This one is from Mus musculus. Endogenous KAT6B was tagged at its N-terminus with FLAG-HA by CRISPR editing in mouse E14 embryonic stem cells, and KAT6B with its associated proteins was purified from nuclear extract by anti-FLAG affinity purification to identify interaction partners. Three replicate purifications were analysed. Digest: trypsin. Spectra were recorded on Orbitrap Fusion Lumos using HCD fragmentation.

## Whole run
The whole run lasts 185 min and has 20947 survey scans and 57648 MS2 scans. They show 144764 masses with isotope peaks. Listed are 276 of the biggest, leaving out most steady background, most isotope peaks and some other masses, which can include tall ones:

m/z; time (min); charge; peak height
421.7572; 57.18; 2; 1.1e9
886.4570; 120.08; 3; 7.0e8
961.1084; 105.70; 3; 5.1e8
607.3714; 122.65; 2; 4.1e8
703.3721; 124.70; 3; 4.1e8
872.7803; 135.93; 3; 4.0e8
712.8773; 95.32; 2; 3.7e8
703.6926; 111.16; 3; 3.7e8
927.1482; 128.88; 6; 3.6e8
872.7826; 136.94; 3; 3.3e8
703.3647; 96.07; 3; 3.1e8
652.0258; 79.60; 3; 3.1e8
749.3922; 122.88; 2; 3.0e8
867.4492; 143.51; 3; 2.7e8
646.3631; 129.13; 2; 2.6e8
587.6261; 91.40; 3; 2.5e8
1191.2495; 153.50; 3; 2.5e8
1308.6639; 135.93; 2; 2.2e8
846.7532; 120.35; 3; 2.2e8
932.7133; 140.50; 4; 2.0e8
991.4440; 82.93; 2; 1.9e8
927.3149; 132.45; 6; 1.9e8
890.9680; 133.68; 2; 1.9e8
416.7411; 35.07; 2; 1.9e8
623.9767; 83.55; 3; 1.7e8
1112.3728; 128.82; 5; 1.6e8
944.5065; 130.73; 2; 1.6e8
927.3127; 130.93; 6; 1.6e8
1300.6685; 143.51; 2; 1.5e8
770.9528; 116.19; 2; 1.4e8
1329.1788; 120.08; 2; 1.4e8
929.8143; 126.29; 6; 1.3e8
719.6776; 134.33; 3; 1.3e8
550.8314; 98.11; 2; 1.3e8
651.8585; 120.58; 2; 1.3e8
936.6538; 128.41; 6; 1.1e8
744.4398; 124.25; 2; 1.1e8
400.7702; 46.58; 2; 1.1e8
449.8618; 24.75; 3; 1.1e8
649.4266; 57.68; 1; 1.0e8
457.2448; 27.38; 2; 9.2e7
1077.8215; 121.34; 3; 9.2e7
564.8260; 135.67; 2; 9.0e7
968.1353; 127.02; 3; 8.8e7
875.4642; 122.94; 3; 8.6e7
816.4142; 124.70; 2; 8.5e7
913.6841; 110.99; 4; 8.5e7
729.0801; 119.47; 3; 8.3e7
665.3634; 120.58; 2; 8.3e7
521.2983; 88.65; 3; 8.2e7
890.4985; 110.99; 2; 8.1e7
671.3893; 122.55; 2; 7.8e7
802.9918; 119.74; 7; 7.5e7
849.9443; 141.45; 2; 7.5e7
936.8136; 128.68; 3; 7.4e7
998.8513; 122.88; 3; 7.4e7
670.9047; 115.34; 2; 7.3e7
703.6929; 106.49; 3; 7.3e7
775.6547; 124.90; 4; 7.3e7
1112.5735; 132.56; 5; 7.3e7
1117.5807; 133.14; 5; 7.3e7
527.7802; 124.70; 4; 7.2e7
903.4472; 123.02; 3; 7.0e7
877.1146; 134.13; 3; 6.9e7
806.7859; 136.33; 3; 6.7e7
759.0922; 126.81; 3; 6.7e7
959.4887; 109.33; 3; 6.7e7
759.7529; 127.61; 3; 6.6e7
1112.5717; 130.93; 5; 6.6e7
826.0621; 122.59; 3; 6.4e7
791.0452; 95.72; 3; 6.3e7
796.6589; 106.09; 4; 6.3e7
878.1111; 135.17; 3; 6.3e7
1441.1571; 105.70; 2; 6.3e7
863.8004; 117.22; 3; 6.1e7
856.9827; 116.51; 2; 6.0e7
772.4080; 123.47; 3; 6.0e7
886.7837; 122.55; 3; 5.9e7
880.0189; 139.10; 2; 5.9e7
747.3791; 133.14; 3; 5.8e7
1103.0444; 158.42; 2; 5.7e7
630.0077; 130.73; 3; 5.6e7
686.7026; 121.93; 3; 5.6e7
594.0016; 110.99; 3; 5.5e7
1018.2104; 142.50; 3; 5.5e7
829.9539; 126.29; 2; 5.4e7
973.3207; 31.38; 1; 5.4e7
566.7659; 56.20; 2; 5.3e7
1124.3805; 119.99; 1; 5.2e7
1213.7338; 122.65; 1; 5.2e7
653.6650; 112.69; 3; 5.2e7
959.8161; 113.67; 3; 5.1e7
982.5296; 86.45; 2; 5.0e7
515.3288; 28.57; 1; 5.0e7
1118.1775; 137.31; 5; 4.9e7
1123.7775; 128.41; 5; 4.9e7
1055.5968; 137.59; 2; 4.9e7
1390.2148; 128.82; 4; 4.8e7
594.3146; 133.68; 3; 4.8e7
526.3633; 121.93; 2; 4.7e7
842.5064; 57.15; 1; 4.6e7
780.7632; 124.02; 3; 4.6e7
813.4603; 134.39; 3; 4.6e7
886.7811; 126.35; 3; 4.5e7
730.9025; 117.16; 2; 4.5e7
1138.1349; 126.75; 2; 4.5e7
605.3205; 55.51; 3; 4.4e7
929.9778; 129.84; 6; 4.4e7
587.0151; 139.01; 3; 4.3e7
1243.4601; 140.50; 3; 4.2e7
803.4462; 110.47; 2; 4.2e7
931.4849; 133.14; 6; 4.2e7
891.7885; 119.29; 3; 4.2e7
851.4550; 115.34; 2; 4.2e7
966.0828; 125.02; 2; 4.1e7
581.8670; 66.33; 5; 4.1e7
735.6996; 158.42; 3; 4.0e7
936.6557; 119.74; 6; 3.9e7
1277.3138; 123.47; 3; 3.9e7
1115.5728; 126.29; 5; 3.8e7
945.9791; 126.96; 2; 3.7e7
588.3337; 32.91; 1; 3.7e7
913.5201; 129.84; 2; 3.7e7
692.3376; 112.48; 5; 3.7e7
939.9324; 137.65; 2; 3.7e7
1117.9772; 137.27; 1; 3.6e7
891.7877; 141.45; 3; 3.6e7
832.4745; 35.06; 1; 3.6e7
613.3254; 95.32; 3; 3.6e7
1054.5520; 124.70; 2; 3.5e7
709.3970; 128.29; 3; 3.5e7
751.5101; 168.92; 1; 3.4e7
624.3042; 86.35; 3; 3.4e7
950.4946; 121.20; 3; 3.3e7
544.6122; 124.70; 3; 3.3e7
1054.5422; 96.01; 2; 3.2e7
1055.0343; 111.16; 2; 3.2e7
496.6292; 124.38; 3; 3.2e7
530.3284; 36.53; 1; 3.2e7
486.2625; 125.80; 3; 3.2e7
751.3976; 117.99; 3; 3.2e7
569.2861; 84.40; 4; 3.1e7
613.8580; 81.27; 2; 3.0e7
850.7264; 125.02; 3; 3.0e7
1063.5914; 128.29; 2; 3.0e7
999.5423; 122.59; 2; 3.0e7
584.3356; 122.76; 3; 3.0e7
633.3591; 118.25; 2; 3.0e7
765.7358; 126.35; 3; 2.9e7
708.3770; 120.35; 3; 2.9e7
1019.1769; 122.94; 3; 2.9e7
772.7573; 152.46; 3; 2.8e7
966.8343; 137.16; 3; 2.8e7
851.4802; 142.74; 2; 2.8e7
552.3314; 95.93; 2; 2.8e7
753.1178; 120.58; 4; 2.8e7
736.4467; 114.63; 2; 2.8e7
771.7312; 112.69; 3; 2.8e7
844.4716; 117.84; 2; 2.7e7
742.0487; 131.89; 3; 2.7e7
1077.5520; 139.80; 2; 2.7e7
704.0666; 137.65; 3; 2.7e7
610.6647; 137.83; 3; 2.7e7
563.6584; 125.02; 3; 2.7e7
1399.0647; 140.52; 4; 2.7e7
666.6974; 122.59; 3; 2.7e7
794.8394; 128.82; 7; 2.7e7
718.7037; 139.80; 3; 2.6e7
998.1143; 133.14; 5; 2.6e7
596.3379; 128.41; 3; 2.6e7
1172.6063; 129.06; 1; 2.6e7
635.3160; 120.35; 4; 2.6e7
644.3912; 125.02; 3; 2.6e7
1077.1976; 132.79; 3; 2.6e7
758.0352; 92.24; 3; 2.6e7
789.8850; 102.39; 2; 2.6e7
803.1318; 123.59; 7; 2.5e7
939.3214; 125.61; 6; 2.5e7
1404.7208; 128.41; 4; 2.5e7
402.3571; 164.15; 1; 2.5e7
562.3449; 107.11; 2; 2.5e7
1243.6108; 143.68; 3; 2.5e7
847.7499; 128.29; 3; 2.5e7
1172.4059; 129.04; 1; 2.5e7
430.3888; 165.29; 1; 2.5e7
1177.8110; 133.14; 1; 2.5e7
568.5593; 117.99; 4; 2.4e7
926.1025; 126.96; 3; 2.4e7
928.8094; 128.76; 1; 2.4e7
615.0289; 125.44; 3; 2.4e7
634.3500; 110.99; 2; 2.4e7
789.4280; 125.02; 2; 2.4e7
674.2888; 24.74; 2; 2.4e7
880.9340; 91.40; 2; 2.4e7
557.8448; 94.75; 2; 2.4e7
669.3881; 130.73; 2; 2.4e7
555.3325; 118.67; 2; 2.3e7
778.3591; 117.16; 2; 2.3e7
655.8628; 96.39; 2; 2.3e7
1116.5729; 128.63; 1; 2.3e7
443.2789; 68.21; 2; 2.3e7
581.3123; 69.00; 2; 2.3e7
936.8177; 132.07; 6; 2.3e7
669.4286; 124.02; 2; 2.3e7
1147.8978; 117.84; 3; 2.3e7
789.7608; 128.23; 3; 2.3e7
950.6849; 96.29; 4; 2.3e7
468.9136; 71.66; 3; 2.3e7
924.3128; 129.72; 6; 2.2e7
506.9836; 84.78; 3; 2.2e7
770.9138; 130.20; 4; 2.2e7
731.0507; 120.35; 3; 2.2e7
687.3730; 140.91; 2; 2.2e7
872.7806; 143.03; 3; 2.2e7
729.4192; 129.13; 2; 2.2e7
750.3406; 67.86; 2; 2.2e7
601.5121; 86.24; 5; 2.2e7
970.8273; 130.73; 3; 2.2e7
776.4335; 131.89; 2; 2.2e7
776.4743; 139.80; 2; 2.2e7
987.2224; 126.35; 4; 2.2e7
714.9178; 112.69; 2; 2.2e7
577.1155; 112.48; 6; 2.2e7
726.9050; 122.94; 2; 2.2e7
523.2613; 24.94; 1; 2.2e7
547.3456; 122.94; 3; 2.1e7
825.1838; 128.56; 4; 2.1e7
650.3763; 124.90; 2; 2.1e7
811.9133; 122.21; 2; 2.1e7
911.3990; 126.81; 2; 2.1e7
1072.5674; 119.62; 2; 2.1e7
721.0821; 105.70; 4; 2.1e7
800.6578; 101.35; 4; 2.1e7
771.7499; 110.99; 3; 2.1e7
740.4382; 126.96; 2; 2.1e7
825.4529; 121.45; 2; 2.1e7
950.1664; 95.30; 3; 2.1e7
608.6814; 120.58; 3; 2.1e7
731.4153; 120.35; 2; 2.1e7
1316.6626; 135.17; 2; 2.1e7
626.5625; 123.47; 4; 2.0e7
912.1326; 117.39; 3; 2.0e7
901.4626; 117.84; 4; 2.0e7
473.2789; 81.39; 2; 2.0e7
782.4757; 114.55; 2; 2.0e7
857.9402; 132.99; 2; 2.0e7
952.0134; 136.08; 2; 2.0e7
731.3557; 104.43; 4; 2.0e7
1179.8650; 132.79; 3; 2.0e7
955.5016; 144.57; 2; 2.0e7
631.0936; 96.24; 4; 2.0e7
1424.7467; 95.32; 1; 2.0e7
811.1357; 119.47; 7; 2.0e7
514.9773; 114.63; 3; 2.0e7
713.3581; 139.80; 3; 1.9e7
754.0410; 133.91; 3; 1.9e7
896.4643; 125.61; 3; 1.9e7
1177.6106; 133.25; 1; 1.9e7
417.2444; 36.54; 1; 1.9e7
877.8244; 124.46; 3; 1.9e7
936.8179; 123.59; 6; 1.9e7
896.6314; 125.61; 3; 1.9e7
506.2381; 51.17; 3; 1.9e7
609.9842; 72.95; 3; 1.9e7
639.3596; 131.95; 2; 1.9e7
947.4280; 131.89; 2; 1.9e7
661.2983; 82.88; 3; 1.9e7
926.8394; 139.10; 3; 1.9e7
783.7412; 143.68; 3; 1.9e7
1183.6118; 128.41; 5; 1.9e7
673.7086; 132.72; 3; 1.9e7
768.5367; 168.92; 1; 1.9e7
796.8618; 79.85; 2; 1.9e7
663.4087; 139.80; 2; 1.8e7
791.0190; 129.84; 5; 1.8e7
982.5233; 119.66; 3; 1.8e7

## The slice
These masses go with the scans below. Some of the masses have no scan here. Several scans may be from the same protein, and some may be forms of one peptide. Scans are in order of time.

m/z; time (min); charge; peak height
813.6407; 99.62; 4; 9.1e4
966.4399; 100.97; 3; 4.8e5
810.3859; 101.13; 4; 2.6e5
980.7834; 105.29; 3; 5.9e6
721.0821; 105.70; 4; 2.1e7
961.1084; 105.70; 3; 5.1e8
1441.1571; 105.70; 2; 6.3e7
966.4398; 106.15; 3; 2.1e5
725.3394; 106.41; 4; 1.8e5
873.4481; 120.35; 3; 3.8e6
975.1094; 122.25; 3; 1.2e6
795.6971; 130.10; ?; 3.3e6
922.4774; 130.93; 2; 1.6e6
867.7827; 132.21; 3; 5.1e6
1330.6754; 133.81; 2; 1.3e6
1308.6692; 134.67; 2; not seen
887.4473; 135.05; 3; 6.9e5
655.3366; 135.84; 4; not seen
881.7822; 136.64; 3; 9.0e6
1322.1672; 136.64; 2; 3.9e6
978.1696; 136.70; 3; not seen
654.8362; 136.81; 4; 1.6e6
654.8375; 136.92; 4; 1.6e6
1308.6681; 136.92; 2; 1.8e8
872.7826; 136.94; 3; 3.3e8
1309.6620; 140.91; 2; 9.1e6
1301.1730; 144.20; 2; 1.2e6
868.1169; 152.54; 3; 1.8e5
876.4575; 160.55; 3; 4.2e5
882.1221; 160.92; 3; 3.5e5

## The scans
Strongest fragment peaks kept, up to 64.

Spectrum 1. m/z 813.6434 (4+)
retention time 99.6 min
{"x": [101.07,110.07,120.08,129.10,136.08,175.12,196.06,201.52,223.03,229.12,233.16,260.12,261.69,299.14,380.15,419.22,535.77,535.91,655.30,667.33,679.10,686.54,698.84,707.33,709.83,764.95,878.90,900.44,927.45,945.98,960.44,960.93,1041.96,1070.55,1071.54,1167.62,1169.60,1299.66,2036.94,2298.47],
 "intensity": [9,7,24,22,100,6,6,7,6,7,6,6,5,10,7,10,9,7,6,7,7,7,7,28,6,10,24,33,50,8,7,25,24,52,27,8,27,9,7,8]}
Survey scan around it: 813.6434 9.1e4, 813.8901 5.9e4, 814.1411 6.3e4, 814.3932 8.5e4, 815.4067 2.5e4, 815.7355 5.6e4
Fragment annotation: 101.07 is imm. Q, 110.07 is imm. H, 120.08 is imm. F, 129.10 is y1-H2O, 136.08 is imm. Y, 229.12 is internal VE, 419.22 is y5, 535.77 is b10^2, 667.33 is y7, 878.90 is y16^2, 900.44 is b8, 927.45 is y9, 960.44 is y17^2, 1041.96 is y18^2, 1070.55 is b10, 1169.60 is b11
Peptide: ISRVEAEDLGVYYC[Carbamidomethyl]FQGSHIPYTFGGGTK
Reliability: very likely, 90%
From: a variant or close relative of Light chain kappa (Igk, A0A125T906)

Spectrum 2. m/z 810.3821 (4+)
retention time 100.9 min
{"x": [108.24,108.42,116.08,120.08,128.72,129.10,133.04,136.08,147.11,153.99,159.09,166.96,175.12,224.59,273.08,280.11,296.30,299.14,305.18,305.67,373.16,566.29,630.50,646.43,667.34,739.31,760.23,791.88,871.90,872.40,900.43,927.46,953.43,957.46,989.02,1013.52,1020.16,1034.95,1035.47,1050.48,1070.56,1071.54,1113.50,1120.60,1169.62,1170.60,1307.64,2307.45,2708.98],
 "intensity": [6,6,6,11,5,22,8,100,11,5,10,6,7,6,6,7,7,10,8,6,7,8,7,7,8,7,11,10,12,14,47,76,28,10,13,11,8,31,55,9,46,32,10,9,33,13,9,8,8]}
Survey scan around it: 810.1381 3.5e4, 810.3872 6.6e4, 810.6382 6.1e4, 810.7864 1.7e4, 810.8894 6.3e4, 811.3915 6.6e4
Fragment annotation: 120.08 is imm. F, 129.10 is y1-H2O, 133.04 is imm. C(cam), 136.08 is imm. Y, 147.11 is y1, 305.18 is y3, 566.29 is y6, 667.34 is y7, 791.88 is y15^2, 871.90 is y16^2, 872.40 is y16^2 iso1, 900.43 is b8, 927.46 is y9, 953.43 is y17^2, 1013.52 is b9, 1034.95 is y18^2, 1169.62 is b11, 1307.64 is y13
Peptide: ISRVEAEDLGVYYC[Carbamidomethyl]FQGSHVPYTFGGGTK selected as M+1
Reliability: toss-up, 55%
Could also be: none of these [toss-up, 45%]
From: a variant or close relative of Light chain kappa (Igk, A0A125T906), if the peptide is right

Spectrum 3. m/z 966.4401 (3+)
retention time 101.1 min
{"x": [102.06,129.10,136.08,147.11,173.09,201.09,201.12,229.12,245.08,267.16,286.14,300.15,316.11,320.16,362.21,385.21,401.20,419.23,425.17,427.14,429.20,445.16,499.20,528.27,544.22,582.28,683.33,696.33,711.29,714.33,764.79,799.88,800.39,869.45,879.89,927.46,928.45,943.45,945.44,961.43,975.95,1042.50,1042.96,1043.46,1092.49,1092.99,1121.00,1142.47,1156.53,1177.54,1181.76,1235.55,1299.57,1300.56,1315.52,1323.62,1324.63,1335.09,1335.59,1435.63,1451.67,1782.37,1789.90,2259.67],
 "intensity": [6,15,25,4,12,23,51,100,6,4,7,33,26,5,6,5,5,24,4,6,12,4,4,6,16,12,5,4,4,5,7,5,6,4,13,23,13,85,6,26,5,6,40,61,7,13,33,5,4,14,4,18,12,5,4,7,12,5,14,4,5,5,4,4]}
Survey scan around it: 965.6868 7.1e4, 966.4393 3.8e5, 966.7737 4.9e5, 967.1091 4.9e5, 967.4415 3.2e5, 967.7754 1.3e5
Fragment annotation: no assignments
Peptide: unknown

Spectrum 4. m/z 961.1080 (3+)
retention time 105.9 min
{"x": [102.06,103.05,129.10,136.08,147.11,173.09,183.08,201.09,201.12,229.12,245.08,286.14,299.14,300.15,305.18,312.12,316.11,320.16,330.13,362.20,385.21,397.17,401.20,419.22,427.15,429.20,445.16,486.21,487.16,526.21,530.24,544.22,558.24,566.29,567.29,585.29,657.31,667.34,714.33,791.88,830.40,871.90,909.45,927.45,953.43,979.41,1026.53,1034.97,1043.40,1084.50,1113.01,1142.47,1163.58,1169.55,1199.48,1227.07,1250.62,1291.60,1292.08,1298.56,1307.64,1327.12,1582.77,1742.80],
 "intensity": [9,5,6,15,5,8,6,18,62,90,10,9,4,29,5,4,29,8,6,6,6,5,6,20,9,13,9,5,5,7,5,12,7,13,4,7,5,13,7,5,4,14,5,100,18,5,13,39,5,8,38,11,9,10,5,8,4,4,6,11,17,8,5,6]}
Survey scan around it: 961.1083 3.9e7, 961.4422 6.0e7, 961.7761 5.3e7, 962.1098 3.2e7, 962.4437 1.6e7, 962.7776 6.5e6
Fragment annotation: 102.06 is imm. E, 129.10 is y1-H2O, 136.08 is imm. Y, 147.11 is y1, 173.09 is y4-NH3^2, 183.08 is internal EA-H2O, 201.09 is internal EA, 201.12 is a2, 229.12 is b2, 245.08 is internal ED, 286.14 is internal DLG, 300.15 is b3, 305.18 is y3, 312.12 is internal EAE-H2O, 316.11 is internal AED, 320.16 is internal GVY, 330.13 is internal EAE, 362.20 is y4, 385.21 is internal DLGV, 401.20 is a4, 419.22 is y5, 429.20 is b4, 445.16 is internal EAED, 526.21 is b5-H2O, 544.22 is b5, 566.29 is y6, 657.31 is b6, 667.34 is y7, 714.33 is b7, 791.88 is y15^2, 830.40 is y8, 871.90 is y16^2, 909.45 is y9-H2O, 927.45 is y9, 953.43 is y17^2, 1026.53 is y10, 1034.97 is y18^2, 1084.50 is y19^2, 1113.01 is y20^2, 1163.58 is y11, 1169.55 is y21^2, 1227.07 is y22^2, 1250.62 is y12, 1291.60 is y23^2, 1307.64 is y13, 1327.12 is y24^2, 1582.77 is y15, 1742.80 is y16
Peptide: VEAEDLGVYYC[Carbamidomethyl]FQGSHVPYTFGGGTK
Reliability: near certain, 99%
From: a variant or close relative of Light chain kappa (Igk, A0A125T906)

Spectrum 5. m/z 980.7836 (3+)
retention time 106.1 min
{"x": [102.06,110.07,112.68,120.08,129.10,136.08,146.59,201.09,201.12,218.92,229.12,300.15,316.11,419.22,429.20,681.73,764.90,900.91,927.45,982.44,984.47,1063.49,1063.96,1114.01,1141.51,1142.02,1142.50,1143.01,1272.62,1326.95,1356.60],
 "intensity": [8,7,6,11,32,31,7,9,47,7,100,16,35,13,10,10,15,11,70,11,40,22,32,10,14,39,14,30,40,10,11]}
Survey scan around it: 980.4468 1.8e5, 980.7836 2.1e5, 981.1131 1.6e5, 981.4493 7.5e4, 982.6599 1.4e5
Fragment annotation: 102.06 is imm. E, 110.07 is imm. H, 120.08 is imm. F, 136.08 is imm. Y, 201.09 is internal EA, 201.12 is a2, 229.12 is b2, 300.15 is b3, 316.11 is internal AED, 429.20 is b4, 900.91 is y16^2, 982.44 is y17^2, 1063.96 is y18^2, 1142.02 is y20^2
Peptide: VEAEDLGVYYC[Carbamidomethyl]FQGSHVPYTFGSGTR selected as M+1
Reliability: very likely, 90%
From: a variant or close relative of Light chain kappa (Igk, A0A125T906)

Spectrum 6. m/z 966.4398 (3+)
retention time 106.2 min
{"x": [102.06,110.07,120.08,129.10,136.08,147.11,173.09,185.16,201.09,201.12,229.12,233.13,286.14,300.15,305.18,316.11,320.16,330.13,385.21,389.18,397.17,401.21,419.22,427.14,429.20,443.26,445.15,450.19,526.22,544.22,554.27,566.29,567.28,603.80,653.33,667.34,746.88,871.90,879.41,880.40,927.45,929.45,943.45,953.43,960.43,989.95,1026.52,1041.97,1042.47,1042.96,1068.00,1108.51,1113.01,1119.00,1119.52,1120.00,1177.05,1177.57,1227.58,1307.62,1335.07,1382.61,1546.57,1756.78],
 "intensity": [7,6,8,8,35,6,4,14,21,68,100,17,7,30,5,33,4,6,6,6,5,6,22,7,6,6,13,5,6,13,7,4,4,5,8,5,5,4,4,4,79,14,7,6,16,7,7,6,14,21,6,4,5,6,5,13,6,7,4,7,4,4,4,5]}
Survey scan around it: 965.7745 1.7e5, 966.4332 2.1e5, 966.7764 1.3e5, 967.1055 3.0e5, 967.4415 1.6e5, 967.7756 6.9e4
Fragment annotation: 102.06 is imm. E, 110.07 is imm. H, 120.08 is imm. F, 129.10 is y1-H2O, 136.08 is imm. Y, 147.11 is y1, 173.09 is y4-NH3^2, 201.09 is internal EA, 201.12 is a2, 229.12 is b2, 286.14 is internal DLG, 300.15 is b3, 305.18 is y3, 316.11 is internal AED, 330.13 is internal EAE, 419.22 is y5, 429.20 is b4, 445.15 is internal EAED, 526.22 is b5-H2O, 544.22 is b5, 566.29 is y6, 667.34 is y7, 871.90 is y16^2, 927.45 is y9, 953.43 is y17^2, 1026.52 is y10, 1120.00 is y20^2, 1307.62 is y13
Peptide: VEAEDLGIYYC[Carbamidomethyl]FQGSHVPYTFGGGTK selected as M+2
Reliability: very likely, 90%

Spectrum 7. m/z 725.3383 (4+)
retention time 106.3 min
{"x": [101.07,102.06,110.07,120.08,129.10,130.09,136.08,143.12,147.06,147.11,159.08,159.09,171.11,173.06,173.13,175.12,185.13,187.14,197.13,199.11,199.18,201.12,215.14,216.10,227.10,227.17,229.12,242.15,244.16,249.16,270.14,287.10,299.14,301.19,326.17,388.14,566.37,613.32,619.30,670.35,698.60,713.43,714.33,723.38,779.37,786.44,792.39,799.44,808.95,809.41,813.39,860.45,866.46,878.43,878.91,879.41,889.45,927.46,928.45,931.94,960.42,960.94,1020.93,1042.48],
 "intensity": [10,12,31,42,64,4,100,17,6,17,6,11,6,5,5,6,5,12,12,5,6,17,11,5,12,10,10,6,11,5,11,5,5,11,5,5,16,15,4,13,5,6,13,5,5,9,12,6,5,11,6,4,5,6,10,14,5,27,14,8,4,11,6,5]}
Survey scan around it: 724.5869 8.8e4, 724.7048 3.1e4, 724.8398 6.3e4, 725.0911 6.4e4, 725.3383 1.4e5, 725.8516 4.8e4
Fragment annotation: 101.07 is imm. Q, 102.06 is imm. E, 110.07 is imm. H, 120.08 is imm. F, 129.10 is y1-H2O, 130.09 is y1-NH3, 136.08 is imm. Y, 147.11 is y1, 201.12 is a2, 216.10 is internal GGT, 229.12 is b2, 714.33 is b7, 813.39 is b8, 878.91 is y16^2, 879.41 is y16^2 iso1, 927.46 is y9, 960.42 is y17^2
Peptide: VEAEDLGVYYC[Carbamidomethyl]FQGSHIPYTFGGGTK selected as M+3
Reliability: very likely, 90%
From: a variant or close relative of Light chain kappa (Igk, A0A125T906)

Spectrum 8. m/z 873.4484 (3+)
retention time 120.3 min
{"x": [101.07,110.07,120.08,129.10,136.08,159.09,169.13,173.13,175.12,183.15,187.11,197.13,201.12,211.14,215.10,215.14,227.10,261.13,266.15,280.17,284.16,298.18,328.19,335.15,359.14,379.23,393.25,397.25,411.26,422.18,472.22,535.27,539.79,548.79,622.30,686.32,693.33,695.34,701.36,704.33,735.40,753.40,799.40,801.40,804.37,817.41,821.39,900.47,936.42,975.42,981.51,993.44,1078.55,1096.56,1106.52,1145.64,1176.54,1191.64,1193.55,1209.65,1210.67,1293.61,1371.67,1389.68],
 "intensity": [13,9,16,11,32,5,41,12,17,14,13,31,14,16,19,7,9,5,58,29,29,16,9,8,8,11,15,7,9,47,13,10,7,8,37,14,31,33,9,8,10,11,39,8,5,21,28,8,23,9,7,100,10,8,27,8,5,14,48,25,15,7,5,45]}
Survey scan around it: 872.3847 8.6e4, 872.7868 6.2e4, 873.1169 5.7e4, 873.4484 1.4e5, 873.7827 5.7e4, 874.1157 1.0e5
Fragment annotation: 101.07 is imm. Q, 169.13 is internal PV-CO, 175.12 is y1, 183.15 is internal PL-CO, 187.11 is internal VS, 197.13 is internal PV, 201.12 is a2, 211.14 is internal PL, 261.13 is internal LM[Oxidation], 266.15 is internal PVS-H2O, 280.17 is internal PLS-H2O, 284.16 is internal PVS, 298.18 is internal PLS, 335.15 is y2, 397.25 is internal SLPV, 411.26 is internal PLSL, 422.18 is y3, 535.27 is y4, 622.30 is y5, 693.33 is y6, 695.34 is y13^2, 804.37 is y7-NH3, 821.39 is y7, 900.47 is y17^2, 936.42 is y8, 975.42 is y9-H2O, 993.44 is y9, 1106.52 is y10, 1176.54 is y11-NH3, 1193.55 is y11, 1371.67 is y13-H2O, 1389.68 is y13
Peptide: DILM[Oxidation]TQTPLSLPVSLGDQASISC[Carbamidomethyl]R
Reliability: very likely, 90%
From: a variant or close relative of Light chain kappa (Igk, A0A125T906)

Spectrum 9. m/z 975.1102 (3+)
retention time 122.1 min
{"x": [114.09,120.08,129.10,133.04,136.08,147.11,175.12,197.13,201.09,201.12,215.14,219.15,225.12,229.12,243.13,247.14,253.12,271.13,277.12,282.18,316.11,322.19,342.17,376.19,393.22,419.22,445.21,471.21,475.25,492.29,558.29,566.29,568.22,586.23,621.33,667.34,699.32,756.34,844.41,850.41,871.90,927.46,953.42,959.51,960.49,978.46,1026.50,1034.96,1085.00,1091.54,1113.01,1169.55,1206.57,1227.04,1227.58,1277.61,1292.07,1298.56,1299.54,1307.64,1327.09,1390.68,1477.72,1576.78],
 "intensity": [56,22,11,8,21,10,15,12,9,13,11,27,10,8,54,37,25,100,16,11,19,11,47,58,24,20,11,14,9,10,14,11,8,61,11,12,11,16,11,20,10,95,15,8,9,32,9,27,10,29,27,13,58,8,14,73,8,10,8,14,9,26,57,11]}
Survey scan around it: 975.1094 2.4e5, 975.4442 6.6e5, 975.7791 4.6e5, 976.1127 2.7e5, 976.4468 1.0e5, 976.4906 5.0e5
Against scan 4, this peptide measures about 42.01 Da heavier. The peaks in common include that scan's y9, y13, y16^2, y17^2, y18^2, y20^2, y21^2 and y24^2. Shifted by that mass: scan 4's b2 to 271.13, b3 to 342.17, b4 to 471.21, b5 to 586.23, b6 to 699.32.
Fragment annotation: 114.09 is a1, 120.08 is imm. F, 129.10 is y1-H2O, 133.04 is imm. C(cam), 136.08 is imm. Y, 147.11 is y1, 197.13 is internal VP, 201.09 is internal EA, 201.12 is internal DL-CO, 229.12 is internal DL, 243.13 is a2, 253.12 is b2-H2O, 271.13 is b2, 316.11 is internal AED, 342.17 is b3, 419.22 is y5, 471.21 is b4, 566.29 is y6, 568.22 is b5-H2O, 586.23 is b5, 667.34 is y7, 699.32 is b6, 756.34 is b7, 871.90 is y16^2, 927.46 is y9, 953.42 is y17^2, 1034.96 is y18^2, 1113.01 is y20^2, 1169.55 is y21^2, 1307.64 is y13, 1327.09 is y24^2
Peptide: [Acetyl]-VEAEDLGVYYC[Carbamidomethyl]FQGSHVPYTFGGGTK
Reliability: very likely, 90%
From: a variant or close relative of Light chain kappa (Igk, A0A125T906)

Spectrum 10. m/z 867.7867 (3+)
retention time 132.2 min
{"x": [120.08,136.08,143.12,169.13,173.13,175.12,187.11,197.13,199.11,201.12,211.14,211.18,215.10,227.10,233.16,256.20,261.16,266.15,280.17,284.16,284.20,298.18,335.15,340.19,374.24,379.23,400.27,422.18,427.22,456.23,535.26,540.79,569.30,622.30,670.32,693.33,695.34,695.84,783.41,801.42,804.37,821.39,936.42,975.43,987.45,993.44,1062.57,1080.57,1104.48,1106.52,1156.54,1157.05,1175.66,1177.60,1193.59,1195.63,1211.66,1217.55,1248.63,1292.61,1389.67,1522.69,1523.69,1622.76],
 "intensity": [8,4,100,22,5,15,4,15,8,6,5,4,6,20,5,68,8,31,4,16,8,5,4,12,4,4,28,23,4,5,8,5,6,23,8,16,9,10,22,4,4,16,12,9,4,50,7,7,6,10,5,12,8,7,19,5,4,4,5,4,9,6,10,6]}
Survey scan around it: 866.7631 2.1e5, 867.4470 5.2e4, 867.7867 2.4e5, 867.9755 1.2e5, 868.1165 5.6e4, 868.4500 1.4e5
Fragment annotation: 175.12 is y1, 280.17 is internal SPL-H2O, 298.18 is internal SPL, 335.15 is y2, 422.18 is y3, 535.26 is y4, 622.30 is y5, 693.33 is y6, 804.37 is y7-NH3, 821.39 is y7, 936.42 is y8, 975.43 is y9-H2O, 993.44 is y9, 1106.52 is y10
Peptide: GVLM[Oxidation]TQSPLSLPVRLGDQASISC[Carbamidomethyl]R
Reliability: very likely, 90%
From: a variant or close relative of Light chain kappa (Igk, A0A125T906)

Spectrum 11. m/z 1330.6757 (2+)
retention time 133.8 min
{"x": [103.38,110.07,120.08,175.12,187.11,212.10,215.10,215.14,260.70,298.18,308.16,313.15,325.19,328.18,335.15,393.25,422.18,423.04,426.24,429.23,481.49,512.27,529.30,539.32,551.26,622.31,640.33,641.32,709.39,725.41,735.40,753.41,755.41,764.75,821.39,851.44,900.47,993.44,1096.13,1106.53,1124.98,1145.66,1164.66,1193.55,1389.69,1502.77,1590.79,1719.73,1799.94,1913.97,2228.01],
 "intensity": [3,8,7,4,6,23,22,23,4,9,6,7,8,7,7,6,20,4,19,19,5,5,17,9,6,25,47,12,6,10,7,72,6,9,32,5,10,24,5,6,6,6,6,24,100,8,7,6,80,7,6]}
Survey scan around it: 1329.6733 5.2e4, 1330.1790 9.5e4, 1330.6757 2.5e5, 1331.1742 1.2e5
Relative to scan 8, the neutral mass is about 42.01 Da heavier. The peaks in common include scan 8's y3, y5, y7, y9, y10, y11, y13 and y17^2.
Fragment annotation: 175.12 is y1, 187.11 is internal VS, 298.18 is internal PLS, 335.15 is y2, 422.18 is y3, 622.31 is y5, 821.39 is y7, 900.47 is y17^2, 993.44 is y9, 1106.53 is y10, 1193.55 is y11, 1389.69 is y13, 1502.77 is y14, 1799.94 is y17
Peptide: [Acetyl]-DILM[Oxidation]TQTPLSLPVSLGDQASISC[Carbamidomethyl]R
Reliability: very likely, 90%
From: a variant or close relative of Light chain kappa (Igk, A0A125T906)

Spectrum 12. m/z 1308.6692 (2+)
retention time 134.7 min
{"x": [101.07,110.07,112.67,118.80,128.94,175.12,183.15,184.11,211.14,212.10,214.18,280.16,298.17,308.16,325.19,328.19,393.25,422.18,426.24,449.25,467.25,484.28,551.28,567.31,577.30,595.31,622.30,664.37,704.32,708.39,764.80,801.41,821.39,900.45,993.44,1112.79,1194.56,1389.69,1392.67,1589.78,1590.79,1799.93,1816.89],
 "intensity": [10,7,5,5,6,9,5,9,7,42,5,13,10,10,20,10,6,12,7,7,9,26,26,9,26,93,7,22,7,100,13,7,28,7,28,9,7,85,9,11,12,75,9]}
Fragment annotation: 101.07 is imm. Q, 175.12 is y1, 280.16 is internal PLS-H2O, 298.17 is internal PLS, 328.19 is b3, 422.18 is y3, 622.30 is y5, 704.32 is b6, 821.39 is y7, 900.45 is y17^2, 993.44 is y9, 1389.69 is y13, 1589.78 is y15, 1590.79 is y15 iso1, 1799.93 is y17
Peptide: DVLM[Oxidation]TQIPLSLPVSLGDQASISC[Carbamidomethyl]R
Reliability: very likely, 90%
From: Light chain kappa (Igk, A0A125T906)

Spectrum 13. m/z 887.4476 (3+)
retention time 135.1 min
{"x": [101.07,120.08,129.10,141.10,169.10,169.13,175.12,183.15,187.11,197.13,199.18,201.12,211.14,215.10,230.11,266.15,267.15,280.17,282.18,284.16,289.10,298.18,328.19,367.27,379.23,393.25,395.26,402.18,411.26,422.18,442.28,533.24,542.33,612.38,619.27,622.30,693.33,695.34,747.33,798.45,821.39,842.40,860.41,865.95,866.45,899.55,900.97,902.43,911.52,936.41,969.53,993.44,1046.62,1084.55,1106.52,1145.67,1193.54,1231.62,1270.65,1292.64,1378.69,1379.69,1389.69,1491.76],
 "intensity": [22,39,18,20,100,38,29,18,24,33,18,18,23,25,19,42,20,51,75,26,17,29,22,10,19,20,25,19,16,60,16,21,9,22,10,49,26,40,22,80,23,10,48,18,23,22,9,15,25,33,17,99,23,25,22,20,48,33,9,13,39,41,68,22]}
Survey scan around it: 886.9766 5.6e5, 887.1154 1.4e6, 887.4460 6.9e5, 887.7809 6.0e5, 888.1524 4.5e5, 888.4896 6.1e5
Same neutral mass as scan 11, in a different charge state. Shared peaks include scan 11's y1, y3, y5, y7, y9, y10, y11 and y13.
Fragment annotation: 101.07 is imm. Q, 175.12 is y1, 266.15 is internal PVS-H2O, 280.17 is internal PLS-H2O, 284.16 is internal PVS, 298.18 is internal PLS, 411.26 is internal PLSL, 422.18 is y3, 622.30 is y5, 693.33 is y6, 695.34 is y13^2, 821.39 is y7, 936.41 is y8, 993.44 is y9, 1106.52 is y10, 1193.54 is y11, 1292.64 is y12, 1389.69 is y13
Peptide: [Acetyl]-DILM[Oxidation]TQTPLSLPVSLGDQASISC[Carbamidomethyl]R
Reliability: very likely, 90%
From: a variant or close relative of Light chain kappa (Igk, A0A125T906)

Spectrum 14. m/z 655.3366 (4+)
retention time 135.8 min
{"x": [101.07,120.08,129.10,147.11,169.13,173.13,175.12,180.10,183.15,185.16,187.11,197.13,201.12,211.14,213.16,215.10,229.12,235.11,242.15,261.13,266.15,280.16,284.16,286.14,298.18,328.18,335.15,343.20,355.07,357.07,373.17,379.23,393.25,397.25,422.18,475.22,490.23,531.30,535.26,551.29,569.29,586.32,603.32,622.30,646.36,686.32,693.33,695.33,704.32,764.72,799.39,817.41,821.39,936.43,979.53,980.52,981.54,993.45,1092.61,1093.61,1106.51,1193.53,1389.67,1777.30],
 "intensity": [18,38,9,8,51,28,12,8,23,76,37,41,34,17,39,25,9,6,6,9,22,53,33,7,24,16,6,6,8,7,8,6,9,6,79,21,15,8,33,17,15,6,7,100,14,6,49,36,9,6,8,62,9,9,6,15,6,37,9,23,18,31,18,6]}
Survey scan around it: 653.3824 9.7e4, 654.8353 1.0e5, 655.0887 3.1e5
Same neutral mass as scan 8, in a different charge state, but 16 min later. The peaks in common include that scan's y5, y6, y7, y8, y9, y10, y13 and y13^2.
Fragment annotation: 101.07 is imm. Q, 175.12 is y1, 201.12 is a2, 229.12 is b2, 266.15 is internal PVS-H2O, 280.16 is internal PLS-H2O, 284.16 is internal PVS, 286.14 is internal LGD, 298.18 is internal PLS, 335.15 is y2, 373.17 is internal SLGD, 397.25 is internal SLPV, 422.18 is y3, 490.23 is internal LM[Oxidation]TQ, 535.26 is y4, 569.29 is internal PVSLGD, 622.30 is y5, 693.33 is y6, 695.33 is y13^2, 821.39 is y7, 936.43 is y8, 993.45 is y9, 1106.51 is y10, 1389.67 is y13
Peptide: DILM[Oxidation]TQTPLSLPVSLGDQASISC[Carbamidomethyl]R
Reliability: near certain, 99%
From: a variant or close relative of Light chain kappa (Igk, A0A125T906)

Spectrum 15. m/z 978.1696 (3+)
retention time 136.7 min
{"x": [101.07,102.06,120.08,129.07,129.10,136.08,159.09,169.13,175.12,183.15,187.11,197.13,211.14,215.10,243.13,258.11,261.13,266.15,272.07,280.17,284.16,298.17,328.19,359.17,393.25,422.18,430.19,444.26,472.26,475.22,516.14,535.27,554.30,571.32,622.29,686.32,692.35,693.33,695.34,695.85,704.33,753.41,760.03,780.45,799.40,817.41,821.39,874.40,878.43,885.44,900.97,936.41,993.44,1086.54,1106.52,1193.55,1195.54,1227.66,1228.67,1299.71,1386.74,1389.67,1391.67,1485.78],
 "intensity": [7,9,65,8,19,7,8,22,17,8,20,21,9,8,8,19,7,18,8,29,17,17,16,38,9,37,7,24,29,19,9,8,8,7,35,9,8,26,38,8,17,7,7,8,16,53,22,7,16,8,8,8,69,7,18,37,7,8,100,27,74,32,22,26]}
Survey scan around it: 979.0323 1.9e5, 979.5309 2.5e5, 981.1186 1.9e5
Relative to scan 12, this peptide measures about 316.16 Da heavier. Shared peaks include that scan's y1, y3, y5, y7, y9 and y13.
Fragment annotation: 101.07 is imm. Q, 175.12 is y1, 266.15 is internal PVS-H2O, 280.17 is internal PLS-H2O, 284.16 is internal PVS, 298.17 is internal PLS, 328.19 is internal DVL, 422.18 is y3, 535.27 is y4, 622.29 is y5, 693.33 is y6, 695.34 is y13^2, 821.39 is y7, 874.40 is b9-H2O, 936.41 is y8, 993.44 is y9, 1106.52 is y10, 1193.55 is y11, 1389.67 is y13
Peptide: ASSSDVLMTQIPLSLPVSLGDQASISC[Carbamidomethyl]R
Reliability: very likely, 90%
From: Light chain kappa (Igk, A0A125T906)

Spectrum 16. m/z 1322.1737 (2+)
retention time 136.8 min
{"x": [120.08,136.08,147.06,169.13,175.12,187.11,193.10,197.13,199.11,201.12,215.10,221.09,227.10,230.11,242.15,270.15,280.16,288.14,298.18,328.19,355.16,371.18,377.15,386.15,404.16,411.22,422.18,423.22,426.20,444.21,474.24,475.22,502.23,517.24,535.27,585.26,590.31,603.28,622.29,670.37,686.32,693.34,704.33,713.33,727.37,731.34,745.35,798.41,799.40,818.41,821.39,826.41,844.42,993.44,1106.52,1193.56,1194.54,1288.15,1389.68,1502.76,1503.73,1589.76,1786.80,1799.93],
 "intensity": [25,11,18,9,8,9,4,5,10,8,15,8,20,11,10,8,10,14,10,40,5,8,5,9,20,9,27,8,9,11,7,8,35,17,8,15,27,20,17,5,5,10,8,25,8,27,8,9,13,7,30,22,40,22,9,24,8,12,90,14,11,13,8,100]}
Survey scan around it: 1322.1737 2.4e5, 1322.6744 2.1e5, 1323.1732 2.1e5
Relative to scan 10, this peptide measures about 41.99 Da heavier. The peaks in common include scan 10's y1, y3, y4, y5, y6, y7, y9 and y10.
Fragment annotation: 175.12 is y1, 199.11 is b2, 422.18 is y3, 535.27 is y4, 622.29 is y5, 693.34 is y6, 821.39 is y7, 993.44 is y9, 1106.52 is y10
Peptide: [Acetyl]-GVLM[Oxidation]TQSPLSLPVRLGDQASISC[Carbamidomethyl]R
Reliability: very likely, 90%
From: a variant or close relative of Light chain kappa (Igk, A0A125T906)

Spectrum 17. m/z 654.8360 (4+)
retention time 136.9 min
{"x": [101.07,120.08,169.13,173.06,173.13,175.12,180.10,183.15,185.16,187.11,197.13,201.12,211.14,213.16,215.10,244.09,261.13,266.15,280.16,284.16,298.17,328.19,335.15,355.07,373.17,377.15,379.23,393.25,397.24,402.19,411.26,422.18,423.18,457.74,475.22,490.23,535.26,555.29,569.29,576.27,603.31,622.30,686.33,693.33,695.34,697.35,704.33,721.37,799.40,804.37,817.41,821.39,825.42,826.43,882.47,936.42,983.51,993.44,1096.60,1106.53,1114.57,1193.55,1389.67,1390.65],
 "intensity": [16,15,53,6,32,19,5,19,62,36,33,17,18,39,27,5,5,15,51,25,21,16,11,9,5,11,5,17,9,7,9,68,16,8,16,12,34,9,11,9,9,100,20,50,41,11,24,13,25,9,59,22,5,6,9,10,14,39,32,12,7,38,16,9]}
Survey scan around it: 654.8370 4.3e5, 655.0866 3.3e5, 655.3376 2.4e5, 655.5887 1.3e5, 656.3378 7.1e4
Same neutral mass as scan 12, at another charge, but 2 min later. Shared peaks include scan 12's b3, b6, y1, y3, y5, y7, y9 and y13.
Fragment annotation: 101.07 is imm. Q, 169.13 is internal PV-CO, 173.06 is internal GD, 173.13 is internal LS-CO, 175.12 is y1, 183.15 is internal IP-CO, 185.16 is internal VL-CO, 187.11 is a2, 197.13 is internal PV, 201.12 is internal LS, 211.14 is internal IP, 213.16 is internal VL, 215.10 is b2, 244.09 is internal DQ, 261.13 is internal LM[Oxidation], 266.15 is internal PVS-H2O, 280.16 is internal PLS-H2O, 284.16 is internal PVS, 298.17 is internal PLS, 328.19 is b3, 335.15 is y2, 373.17 is internal SLGD, 377.15 is internal M[Oxidation]TQ, 397.24 is internal SLPV, 402.19 is y7-H2O^2, 411.26 is internal IPLS, 422.18 is y3, 475.22 is b4, 490.23 is internal LM[Oxidation]TQ, 535.26 is y4, 569.29 is internal PVSLGD, 576.27 is b5, 622.30 is y5, 693.33 is y6, 695.34 is y13^2, 704.33 is b6, 799.40 is b7-H2O, 804.37 is y7-NH3, 817.41 is b7, 821.39 is y7, 936.42 is y8, 993.44 is y9, 1106.53 is y10, 1114.57 is b10, 1193.55 is y11, 1389.67 is y13
Peptide: DVLM[Oxidation]TQIPLSLPVSLGDQASISC[Carbamidomethyl]R
Reliability: near certain, 99%
From: Light chain kappa (Igk, A0A125T906)

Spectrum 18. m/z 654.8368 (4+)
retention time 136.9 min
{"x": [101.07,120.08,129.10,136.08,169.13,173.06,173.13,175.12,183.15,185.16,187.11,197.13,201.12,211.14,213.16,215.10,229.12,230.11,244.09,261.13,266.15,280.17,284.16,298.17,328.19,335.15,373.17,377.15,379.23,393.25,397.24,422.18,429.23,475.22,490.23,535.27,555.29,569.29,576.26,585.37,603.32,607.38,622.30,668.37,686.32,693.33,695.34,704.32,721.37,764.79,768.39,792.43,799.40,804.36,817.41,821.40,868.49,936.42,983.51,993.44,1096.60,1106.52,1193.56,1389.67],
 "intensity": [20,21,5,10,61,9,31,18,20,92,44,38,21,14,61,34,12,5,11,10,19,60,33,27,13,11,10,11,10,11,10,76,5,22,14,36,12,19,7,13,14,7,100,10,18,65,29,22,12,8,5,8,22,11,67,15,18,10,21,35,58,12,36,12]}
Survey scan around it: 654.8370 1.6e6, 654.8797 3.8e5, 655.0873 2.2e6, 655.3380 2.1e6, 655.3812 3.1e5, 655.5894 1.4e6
Same precursor as scan 17 and at about the same time. Shared peaks include that scan's y6, y7, y8, y9, y10, y11, y13 and y13^2.
Fragment annotation: 101.07 is imm. Q, 169.13 is internal PV-CO, 173.06 is internal GD, 173.13 is internal LS-CO, 175.12 is y1, 183.15 is internal IP-CO, 185.16 is internal VL-CO, 187.11 is a2, 197.13 is internal PV, 201.12 is internal LS, 211.14 is internal IP, 213.16 is internal VL, 215.10 is b2, 230.11 is internal TQ, 244.09 is internal DQ, 261.13 is internal LM[Oxidation], 266.15 is internal PVS-H2O, 280.17 is internal PLS-H2O, 284.16 is internal PVS, 298.17 is internal PLS, 328.19 is b3, 335.15 is y2, 373.17 is internal SLGD, 377.15 is internal M[Oxidation]TQ, 397.24 is internal SLPV, 422.18 is y3, 475.22 is b4, 490.23 is internal LM[Oxidation]TQ, 535.27 is y4, 569.29 is internal PVSLGD, 576.26 is b5, 607.38 is internal PLSLPV, 622.30 is y5, 686.32 is b6-H2O, 693.33 is y6, 695.34 is y13^2, 704.32 is b6, 799.40 is b7-H2O, 804.36 is y7-NH3, 817.41 is b7, 821.40 is y7, 936.42 is y8, 993.44 is y9, 1106.52 is y10, 1193.56 is y11, 1389.67 is y13
Peptide: DVLM[Oxidation]TQIPLSLPVSLGDQASISC[Carbamidomethyl]R
Reliability: near certain, 99%
From: Light chain kappa (Igk, A0A125T906)

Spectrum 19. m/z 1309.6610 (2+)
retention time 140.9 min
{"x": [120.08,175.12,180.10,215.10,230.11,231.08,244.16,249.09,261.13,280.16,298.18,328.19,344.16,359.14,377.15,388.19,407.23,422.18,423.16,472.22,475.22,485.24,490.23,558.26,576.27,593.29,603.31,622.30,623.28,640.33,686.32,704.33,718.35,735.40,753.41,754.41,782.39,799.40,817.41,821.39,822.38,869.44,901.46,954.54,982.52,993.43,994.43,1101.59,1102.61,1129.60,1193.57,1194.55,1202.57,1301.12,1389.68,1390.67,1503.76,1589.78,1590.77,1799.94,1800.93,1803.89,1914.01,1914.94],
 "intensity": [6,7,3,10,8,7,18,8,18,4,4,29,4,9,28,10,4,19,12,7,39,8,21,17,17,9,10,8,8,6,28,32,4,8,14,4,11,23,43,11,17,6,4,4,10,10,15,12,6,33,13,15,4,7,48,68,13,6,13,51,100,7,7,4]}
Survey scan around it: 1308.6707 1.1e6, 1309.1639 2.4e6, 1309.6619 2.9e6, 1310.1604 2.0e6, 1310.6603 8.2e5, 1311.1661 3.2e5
Same neutral mass as scan 14, at another charge, but 5 min later. Recurring here: scan 14's y1, y3, y5, y7, y9 and y13.
Fragment annotation: 175.12 is y1, 422.18 is y3, 622.30 is y5, 718.35 is b6, 821.39 is y7, 993.43 is y9, 1193.57 is y11, 1389.68 is y13, 1390.67 is y13 iso1, 1589.78 is y15, 1799.94 is y17
Peptide: DILM[Oxidation]TQTPLSLPVSLGDQASISC[Carbamidomethyl]R
Reliability: very likely, 90%
From: a variant or close relative of Light chain kappa (Igk, A0A125T906)

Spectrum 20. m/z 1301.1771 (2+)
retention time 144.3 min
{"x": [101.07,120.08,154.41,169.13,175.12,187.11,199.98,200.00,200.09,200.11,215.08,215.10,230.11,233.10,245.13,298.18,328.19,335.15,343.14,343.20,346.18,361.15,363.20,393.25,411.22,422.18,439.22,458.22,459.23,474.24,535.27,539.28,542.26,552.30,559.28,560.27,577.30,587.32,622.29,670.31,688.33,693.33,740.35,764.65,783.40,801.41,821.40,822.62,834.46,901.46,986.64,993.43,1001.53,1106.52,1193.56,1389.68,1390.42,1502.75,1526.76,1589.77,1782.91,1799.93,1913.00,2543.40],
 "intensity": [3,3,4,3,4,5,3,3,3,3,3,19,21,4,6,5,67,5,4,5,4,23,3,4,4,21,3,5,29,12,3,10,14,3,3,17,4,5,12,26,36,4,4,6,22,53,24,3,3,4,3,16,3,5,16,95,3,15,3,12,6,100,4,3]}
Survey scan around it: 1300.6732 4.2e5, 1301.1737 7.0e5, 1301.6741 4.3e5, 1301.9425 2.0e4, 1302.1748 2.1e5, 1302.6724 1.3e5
Same neutral mass as scan 10, in a different charge state, but 12 min later. Recurring here: scan 10's y2, y3, y4, y5, y6, y7, y9 and y10.
Fragment annotation: 101.07 is imm. Q, 175.12 is y1, 335.15 is y2, 422.18 is y3, 535.27 is y4, 622.29 is y5, 693.33 is y6, 821.40 is y7, 993.43 is y9, 1106.52 is y10
Peptide: GVLM[Oxidation]TQSPLSLPVRLGDQASISC[Carbamidomethyl]R
Reliability: very likely, 90%
From: a variant or close relative of Light chain kappa (Igk, A0A125T906)

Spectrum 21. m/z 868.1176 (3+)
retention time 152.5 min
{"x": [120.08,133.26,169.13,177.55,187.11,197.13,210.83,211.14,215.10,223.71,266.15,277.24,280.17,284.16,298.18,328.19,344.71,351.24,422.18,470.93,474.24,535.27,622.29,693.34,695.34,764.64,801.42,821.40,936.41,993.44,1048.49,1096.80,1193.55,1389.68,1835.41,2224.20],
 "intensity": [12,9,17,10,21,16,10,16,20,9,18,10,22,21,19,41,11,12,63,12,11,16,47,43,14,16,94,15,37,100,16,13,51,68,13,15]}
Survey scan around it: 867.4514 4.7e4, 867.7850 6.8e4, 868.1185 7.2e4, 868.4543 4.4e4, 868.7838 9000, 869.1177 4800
Relative to scan 19, the neutral mass is about 15.98 Da lighter. Recurring here: that scan's y3, y5, y7, y9, y11 and y13.
Fragment annotation: 169.13 is internal PV-CO, 187.11 is internal VS, 197.13 is internal PV, 211.14 is internal PL, 266.15 is internal PVS-H2O, 280.17 is internal PLS-H2O, 284.16 is internal PVS, 298.18 is internal PLS, 422.18 is y3, 474.24 is internal LMTQ, 535.27 is y4, 622.29 is y5, 693.34 is y6, 695.34 is y13^2, 821.40 is y7, 936.41 is y8, 993.44 is y9, 1193.55 is y11, 1389.68 is y13
Peptide: DILMTQTPLSLPVSLGDQASISC[Carbamidomethyl]R
Reliability: very likely, 90%
From: a variant or close relative of Light chain kappa (Igk, A0A125T906)

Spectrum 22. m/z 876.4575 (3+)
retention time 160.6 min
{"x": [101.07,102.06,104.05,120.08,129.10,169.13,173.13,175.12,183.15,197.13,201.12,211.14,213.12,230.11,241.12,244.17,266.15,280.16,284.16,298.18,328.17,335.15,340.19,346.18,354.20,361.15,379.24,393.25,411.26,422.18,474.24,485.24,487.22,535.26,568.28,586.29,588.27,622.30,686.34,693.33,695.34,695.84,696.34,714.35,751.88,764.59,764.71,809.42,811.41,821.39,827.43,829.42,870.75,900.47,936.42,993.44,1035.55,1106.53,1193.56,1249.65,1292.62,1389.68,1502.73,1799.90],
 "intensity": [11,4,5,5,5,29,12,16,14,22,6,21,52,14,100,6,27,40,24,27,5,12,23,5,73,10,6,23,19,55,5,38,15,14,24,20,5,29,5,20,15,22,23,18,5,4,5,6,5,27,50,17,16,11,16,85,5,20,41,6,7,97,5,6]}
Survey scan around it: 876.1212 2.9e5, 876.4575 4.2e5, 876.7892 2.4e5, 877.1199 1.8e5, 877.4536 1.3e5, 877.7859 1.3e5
Against scan 16, the neutral mass is about 15.98 Da lighter. The peaks in common include that scan's y1, y3, y4, y5, y6, y7, y9 and y10.
Fragment annotation: 101.07 is imm. Q, 104.05 is imm. M, 175.12 is y1, 280.16 is internal SPL-H2O, 298.18 is internal SPL, 328.17 is internal LMT-H2O, 335.15 is y2, 346.18 is internal LMT, 361.15 is internal MTQ, 411.26 is internal PLSL, 422.18 is y3, 474.24 is internal LMTQ, 535.26 is y4, 622.30 is y5, 693.33 is y6, 821.39 is y7, 936.42 is y8, 993.44 is y9, 1106.53 is y10, 1249.65 is b12-NH3
Peptide: [Acetyl]-GVLMTQSPLSLPVRLGDQASISC[Carbamidomethyl]R
Reliability: very likely, 85%
Could also be: none of these [long shot, 15%]
From: a variant or close relative of Light chain kappa (Igk, A0A125T906)

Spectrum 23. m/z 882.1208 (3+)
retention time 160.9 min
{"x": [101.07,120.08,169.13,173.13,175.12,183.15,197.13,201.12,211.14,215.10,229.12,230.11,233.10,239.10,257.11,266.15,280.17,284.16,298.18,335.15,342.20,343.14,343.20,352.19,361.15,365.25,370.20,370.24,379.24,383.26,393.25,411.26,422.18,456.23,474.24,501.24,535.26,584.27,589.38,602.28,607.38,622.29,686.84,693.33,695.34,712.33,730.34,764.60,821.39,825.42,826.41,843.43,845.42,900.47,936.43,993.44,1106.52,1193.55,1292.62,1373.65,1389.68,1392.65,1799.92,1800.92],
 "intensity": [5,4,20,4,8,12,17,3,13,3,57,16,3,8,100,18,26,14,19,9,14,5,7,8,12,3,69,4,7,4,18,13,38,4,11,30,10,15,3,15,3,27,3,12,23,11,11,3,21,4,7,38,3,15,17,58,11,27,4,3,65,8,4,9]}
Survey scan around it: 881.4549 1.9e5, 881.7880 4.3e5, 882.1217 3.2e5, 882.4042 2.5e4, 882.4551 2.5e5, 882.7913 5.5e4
Compared with scan 13, this peptide measures about 15.98 Da lighter. Shared peaks include that scan's y7, y8, y9, y10, y11, y12, y13 and y13^2.
Fragment annotation: 101.07 is imm. Q, 175.12 is y1, 266.15 is internal PVS-H2O, 280.17 is internal PLS-H2O, 284.16 is internal PVS, 298.18 is internal PLS, 335.15 is y2, 361.15 is internal MTQ, 411.26 is internal PLSL, 422.18 is y3, 474.24 is internal LMTQ, 535.26 is y4, 607.38 is internal PLSLPV, 622.29 is y5, 686.84 is y13-NH3^2, 693.33 is y6, 695.34 is y13^2, 821.39 is y7, 843.43 is y16-NH3^2, 845.42 is b7, 900.47 is y17^2, 936.43 is y8, 993.44 is y9, 1106.52 is y10, 1193.55 is y11, 1292.62 is y12, 1389.68 is y13, 1799.92 is y17, 1800.92 is y17 iso1
Peptide: [Acetyl]-DILMTQTPLSLPVSLGDQASISC[Carbamidomethyl]R
Reliability: very likely, 90%
From: a variant or close relative of Light chain kappa (Igk, A0A125T906)

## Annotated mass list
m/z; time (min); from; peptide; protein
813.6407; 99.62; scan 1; ISRVEAEDLGVYYC[Carbamidomethyl]FQGSHIPYTFGGGTK; a variant or close relative of Igk
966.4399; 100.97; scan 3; unknown; -
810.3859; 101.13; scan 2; ISRVEAEDLGVYYC[Carbamidomethyl]FQGSHVPYTFGGGTK selected as M+1 (uncertain); a variant or close relative of Igk, if the peptide is right
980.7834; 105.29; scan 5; VEAEDLGVYYC[Carbamidomethyl]FQGSHVPYTFGSGTR selected as M+1; a variant or close relative of Igk
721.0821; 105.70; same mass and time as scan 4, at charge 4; VEAEDLGVYYC[Carbamidomethyl]FQGSHVPYTFGGGTK; a variant or close relative of Igk
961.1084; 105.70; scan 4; VEAEDLGVYYC[Carbamidomethyl]FQGSHVPYTFGGGTK; a variant or close relative of Igk
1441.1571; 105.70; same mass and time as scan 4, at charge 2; VEAEDLGVYYC[Carbamidomethyl]FQGSHVPYTFGGGTK; a variant or close relative of Igk
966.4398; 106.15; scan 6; VEAEDLGIYYC[Carbamidomethyl]FQGSHVPYTFGGGTK selected as M+2; -
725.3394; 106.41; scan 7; VEAEDLGVYYC[Carbamidomethyl]FQGSHIPYTFGGGTK selected as M+3; a variant or close relative of Igk
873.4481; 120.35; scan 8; DILM[Oxidation]TQTPLSLPVSLGDQASISC[Carbamidomethyl]R; a variant or close relative of Igk
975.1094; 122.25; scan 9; [Acetyl]-VEAEDLGVYYC[Carbamidomethyl]FQGSHVPYTFGGGTK; a variant or close relative of Igk
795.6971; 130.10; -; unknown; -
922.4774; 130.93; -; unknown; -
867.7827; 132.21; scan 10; GVLM[Oxidation]TQSPLSLPVRLGDQASISC[Carbamidomethyl]R; a variant or close relative of Igk
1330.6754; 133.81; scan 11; [Acetyl]-DILM[Oxidation]TQTPLSLPVSLGDQASISC[Carbamidomethyl]R; a variant or close relative of Igk
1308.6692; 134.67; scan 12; DVLM[Oxidation]TQIPLSLPVSLGDQASISC[Carbamidomethyl]R; Igk
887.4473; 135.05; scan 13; [Acetyl]-DILM[Oxidation]TQTPLSLPVSLGDQASISC[Carbamidomethyl]R; a variant or close relative of Igk
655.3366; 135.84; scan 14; DILM[Oxidation]TQTPLSLPVSLGDQASISC[Carbamidomethyl]R; a variant or close relative of Igk
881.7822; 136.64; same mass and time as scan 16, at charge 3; [Acetyl]-GVLM[Oxidation]TQSPLSLPVRLGDQASISC[Carbamidomethyl]R; a variant or close relative of Igk
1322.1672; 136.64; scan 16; [Acetyl]-GVLM[Oxidation]TQSPLSLPVRLGDQASISC[Carbamidomethyl]R; a variant or close relative of Igk
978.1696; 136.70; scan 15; ASSSDVLMTQIPLSLPVSLGDQASISC[Carbamidomethyl]R; Igk
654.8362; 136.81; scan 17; DVLM[Oxidation]TQIPLSLPVSLGDQASISC[Carbamidomethyl]R; Igk
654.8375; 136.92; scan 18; DVLM[Oxidation]TQIPLSLPVSLGDQASISC[Carbamidomethyl]R; Igk
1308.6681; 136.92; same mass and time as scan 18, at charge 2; DVLM[Oxidation]TQIPLSLPVSLGDQASISC[Carbamidomethyl]R; Igk
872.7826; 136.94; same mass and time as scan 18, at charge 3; DVLM[Oxidation]TQIPLSLPVSLGDQASISC[Carbamidomethyl]R; Igk
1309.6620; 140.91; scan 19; DILM[Oxidation]TQTPLSLPVSLGDQASISC[Carbamidomethyl]R; a variant or close relative of Igk
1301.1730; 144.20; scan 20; GVLM[Oxidation]TQSPLSLPVRLGDQASISC[Carbamidomethyl]R; a variant or close relative of Igk
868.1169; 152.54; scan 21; DILMTQTPLSLPVSLGDQASISC[Carbamidomethyl]R; a variant or close relative of Igk
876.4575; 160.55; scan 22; [Acetyl]-GVLMTQSPLSLPVRLGDQASISC[Carbamidomethyl]R; a variant or close relative of Igk
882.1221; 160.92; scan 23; [Acetyl]-DILMTQTPLSLPVSLGDQASISC[Carbamidomethyl]R; a variant or close relative of Igk

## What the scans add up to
- Scans 1, 4, 5, 7, 8, 9, 10, 11, 12, 13, 14, 15, 16, 17, 18, 19, 20, 21, 22 and 23: 8 peptides of Light chain kappa (Igk, A0A125T906) or of its close relatives. Scan 2 may belong here too.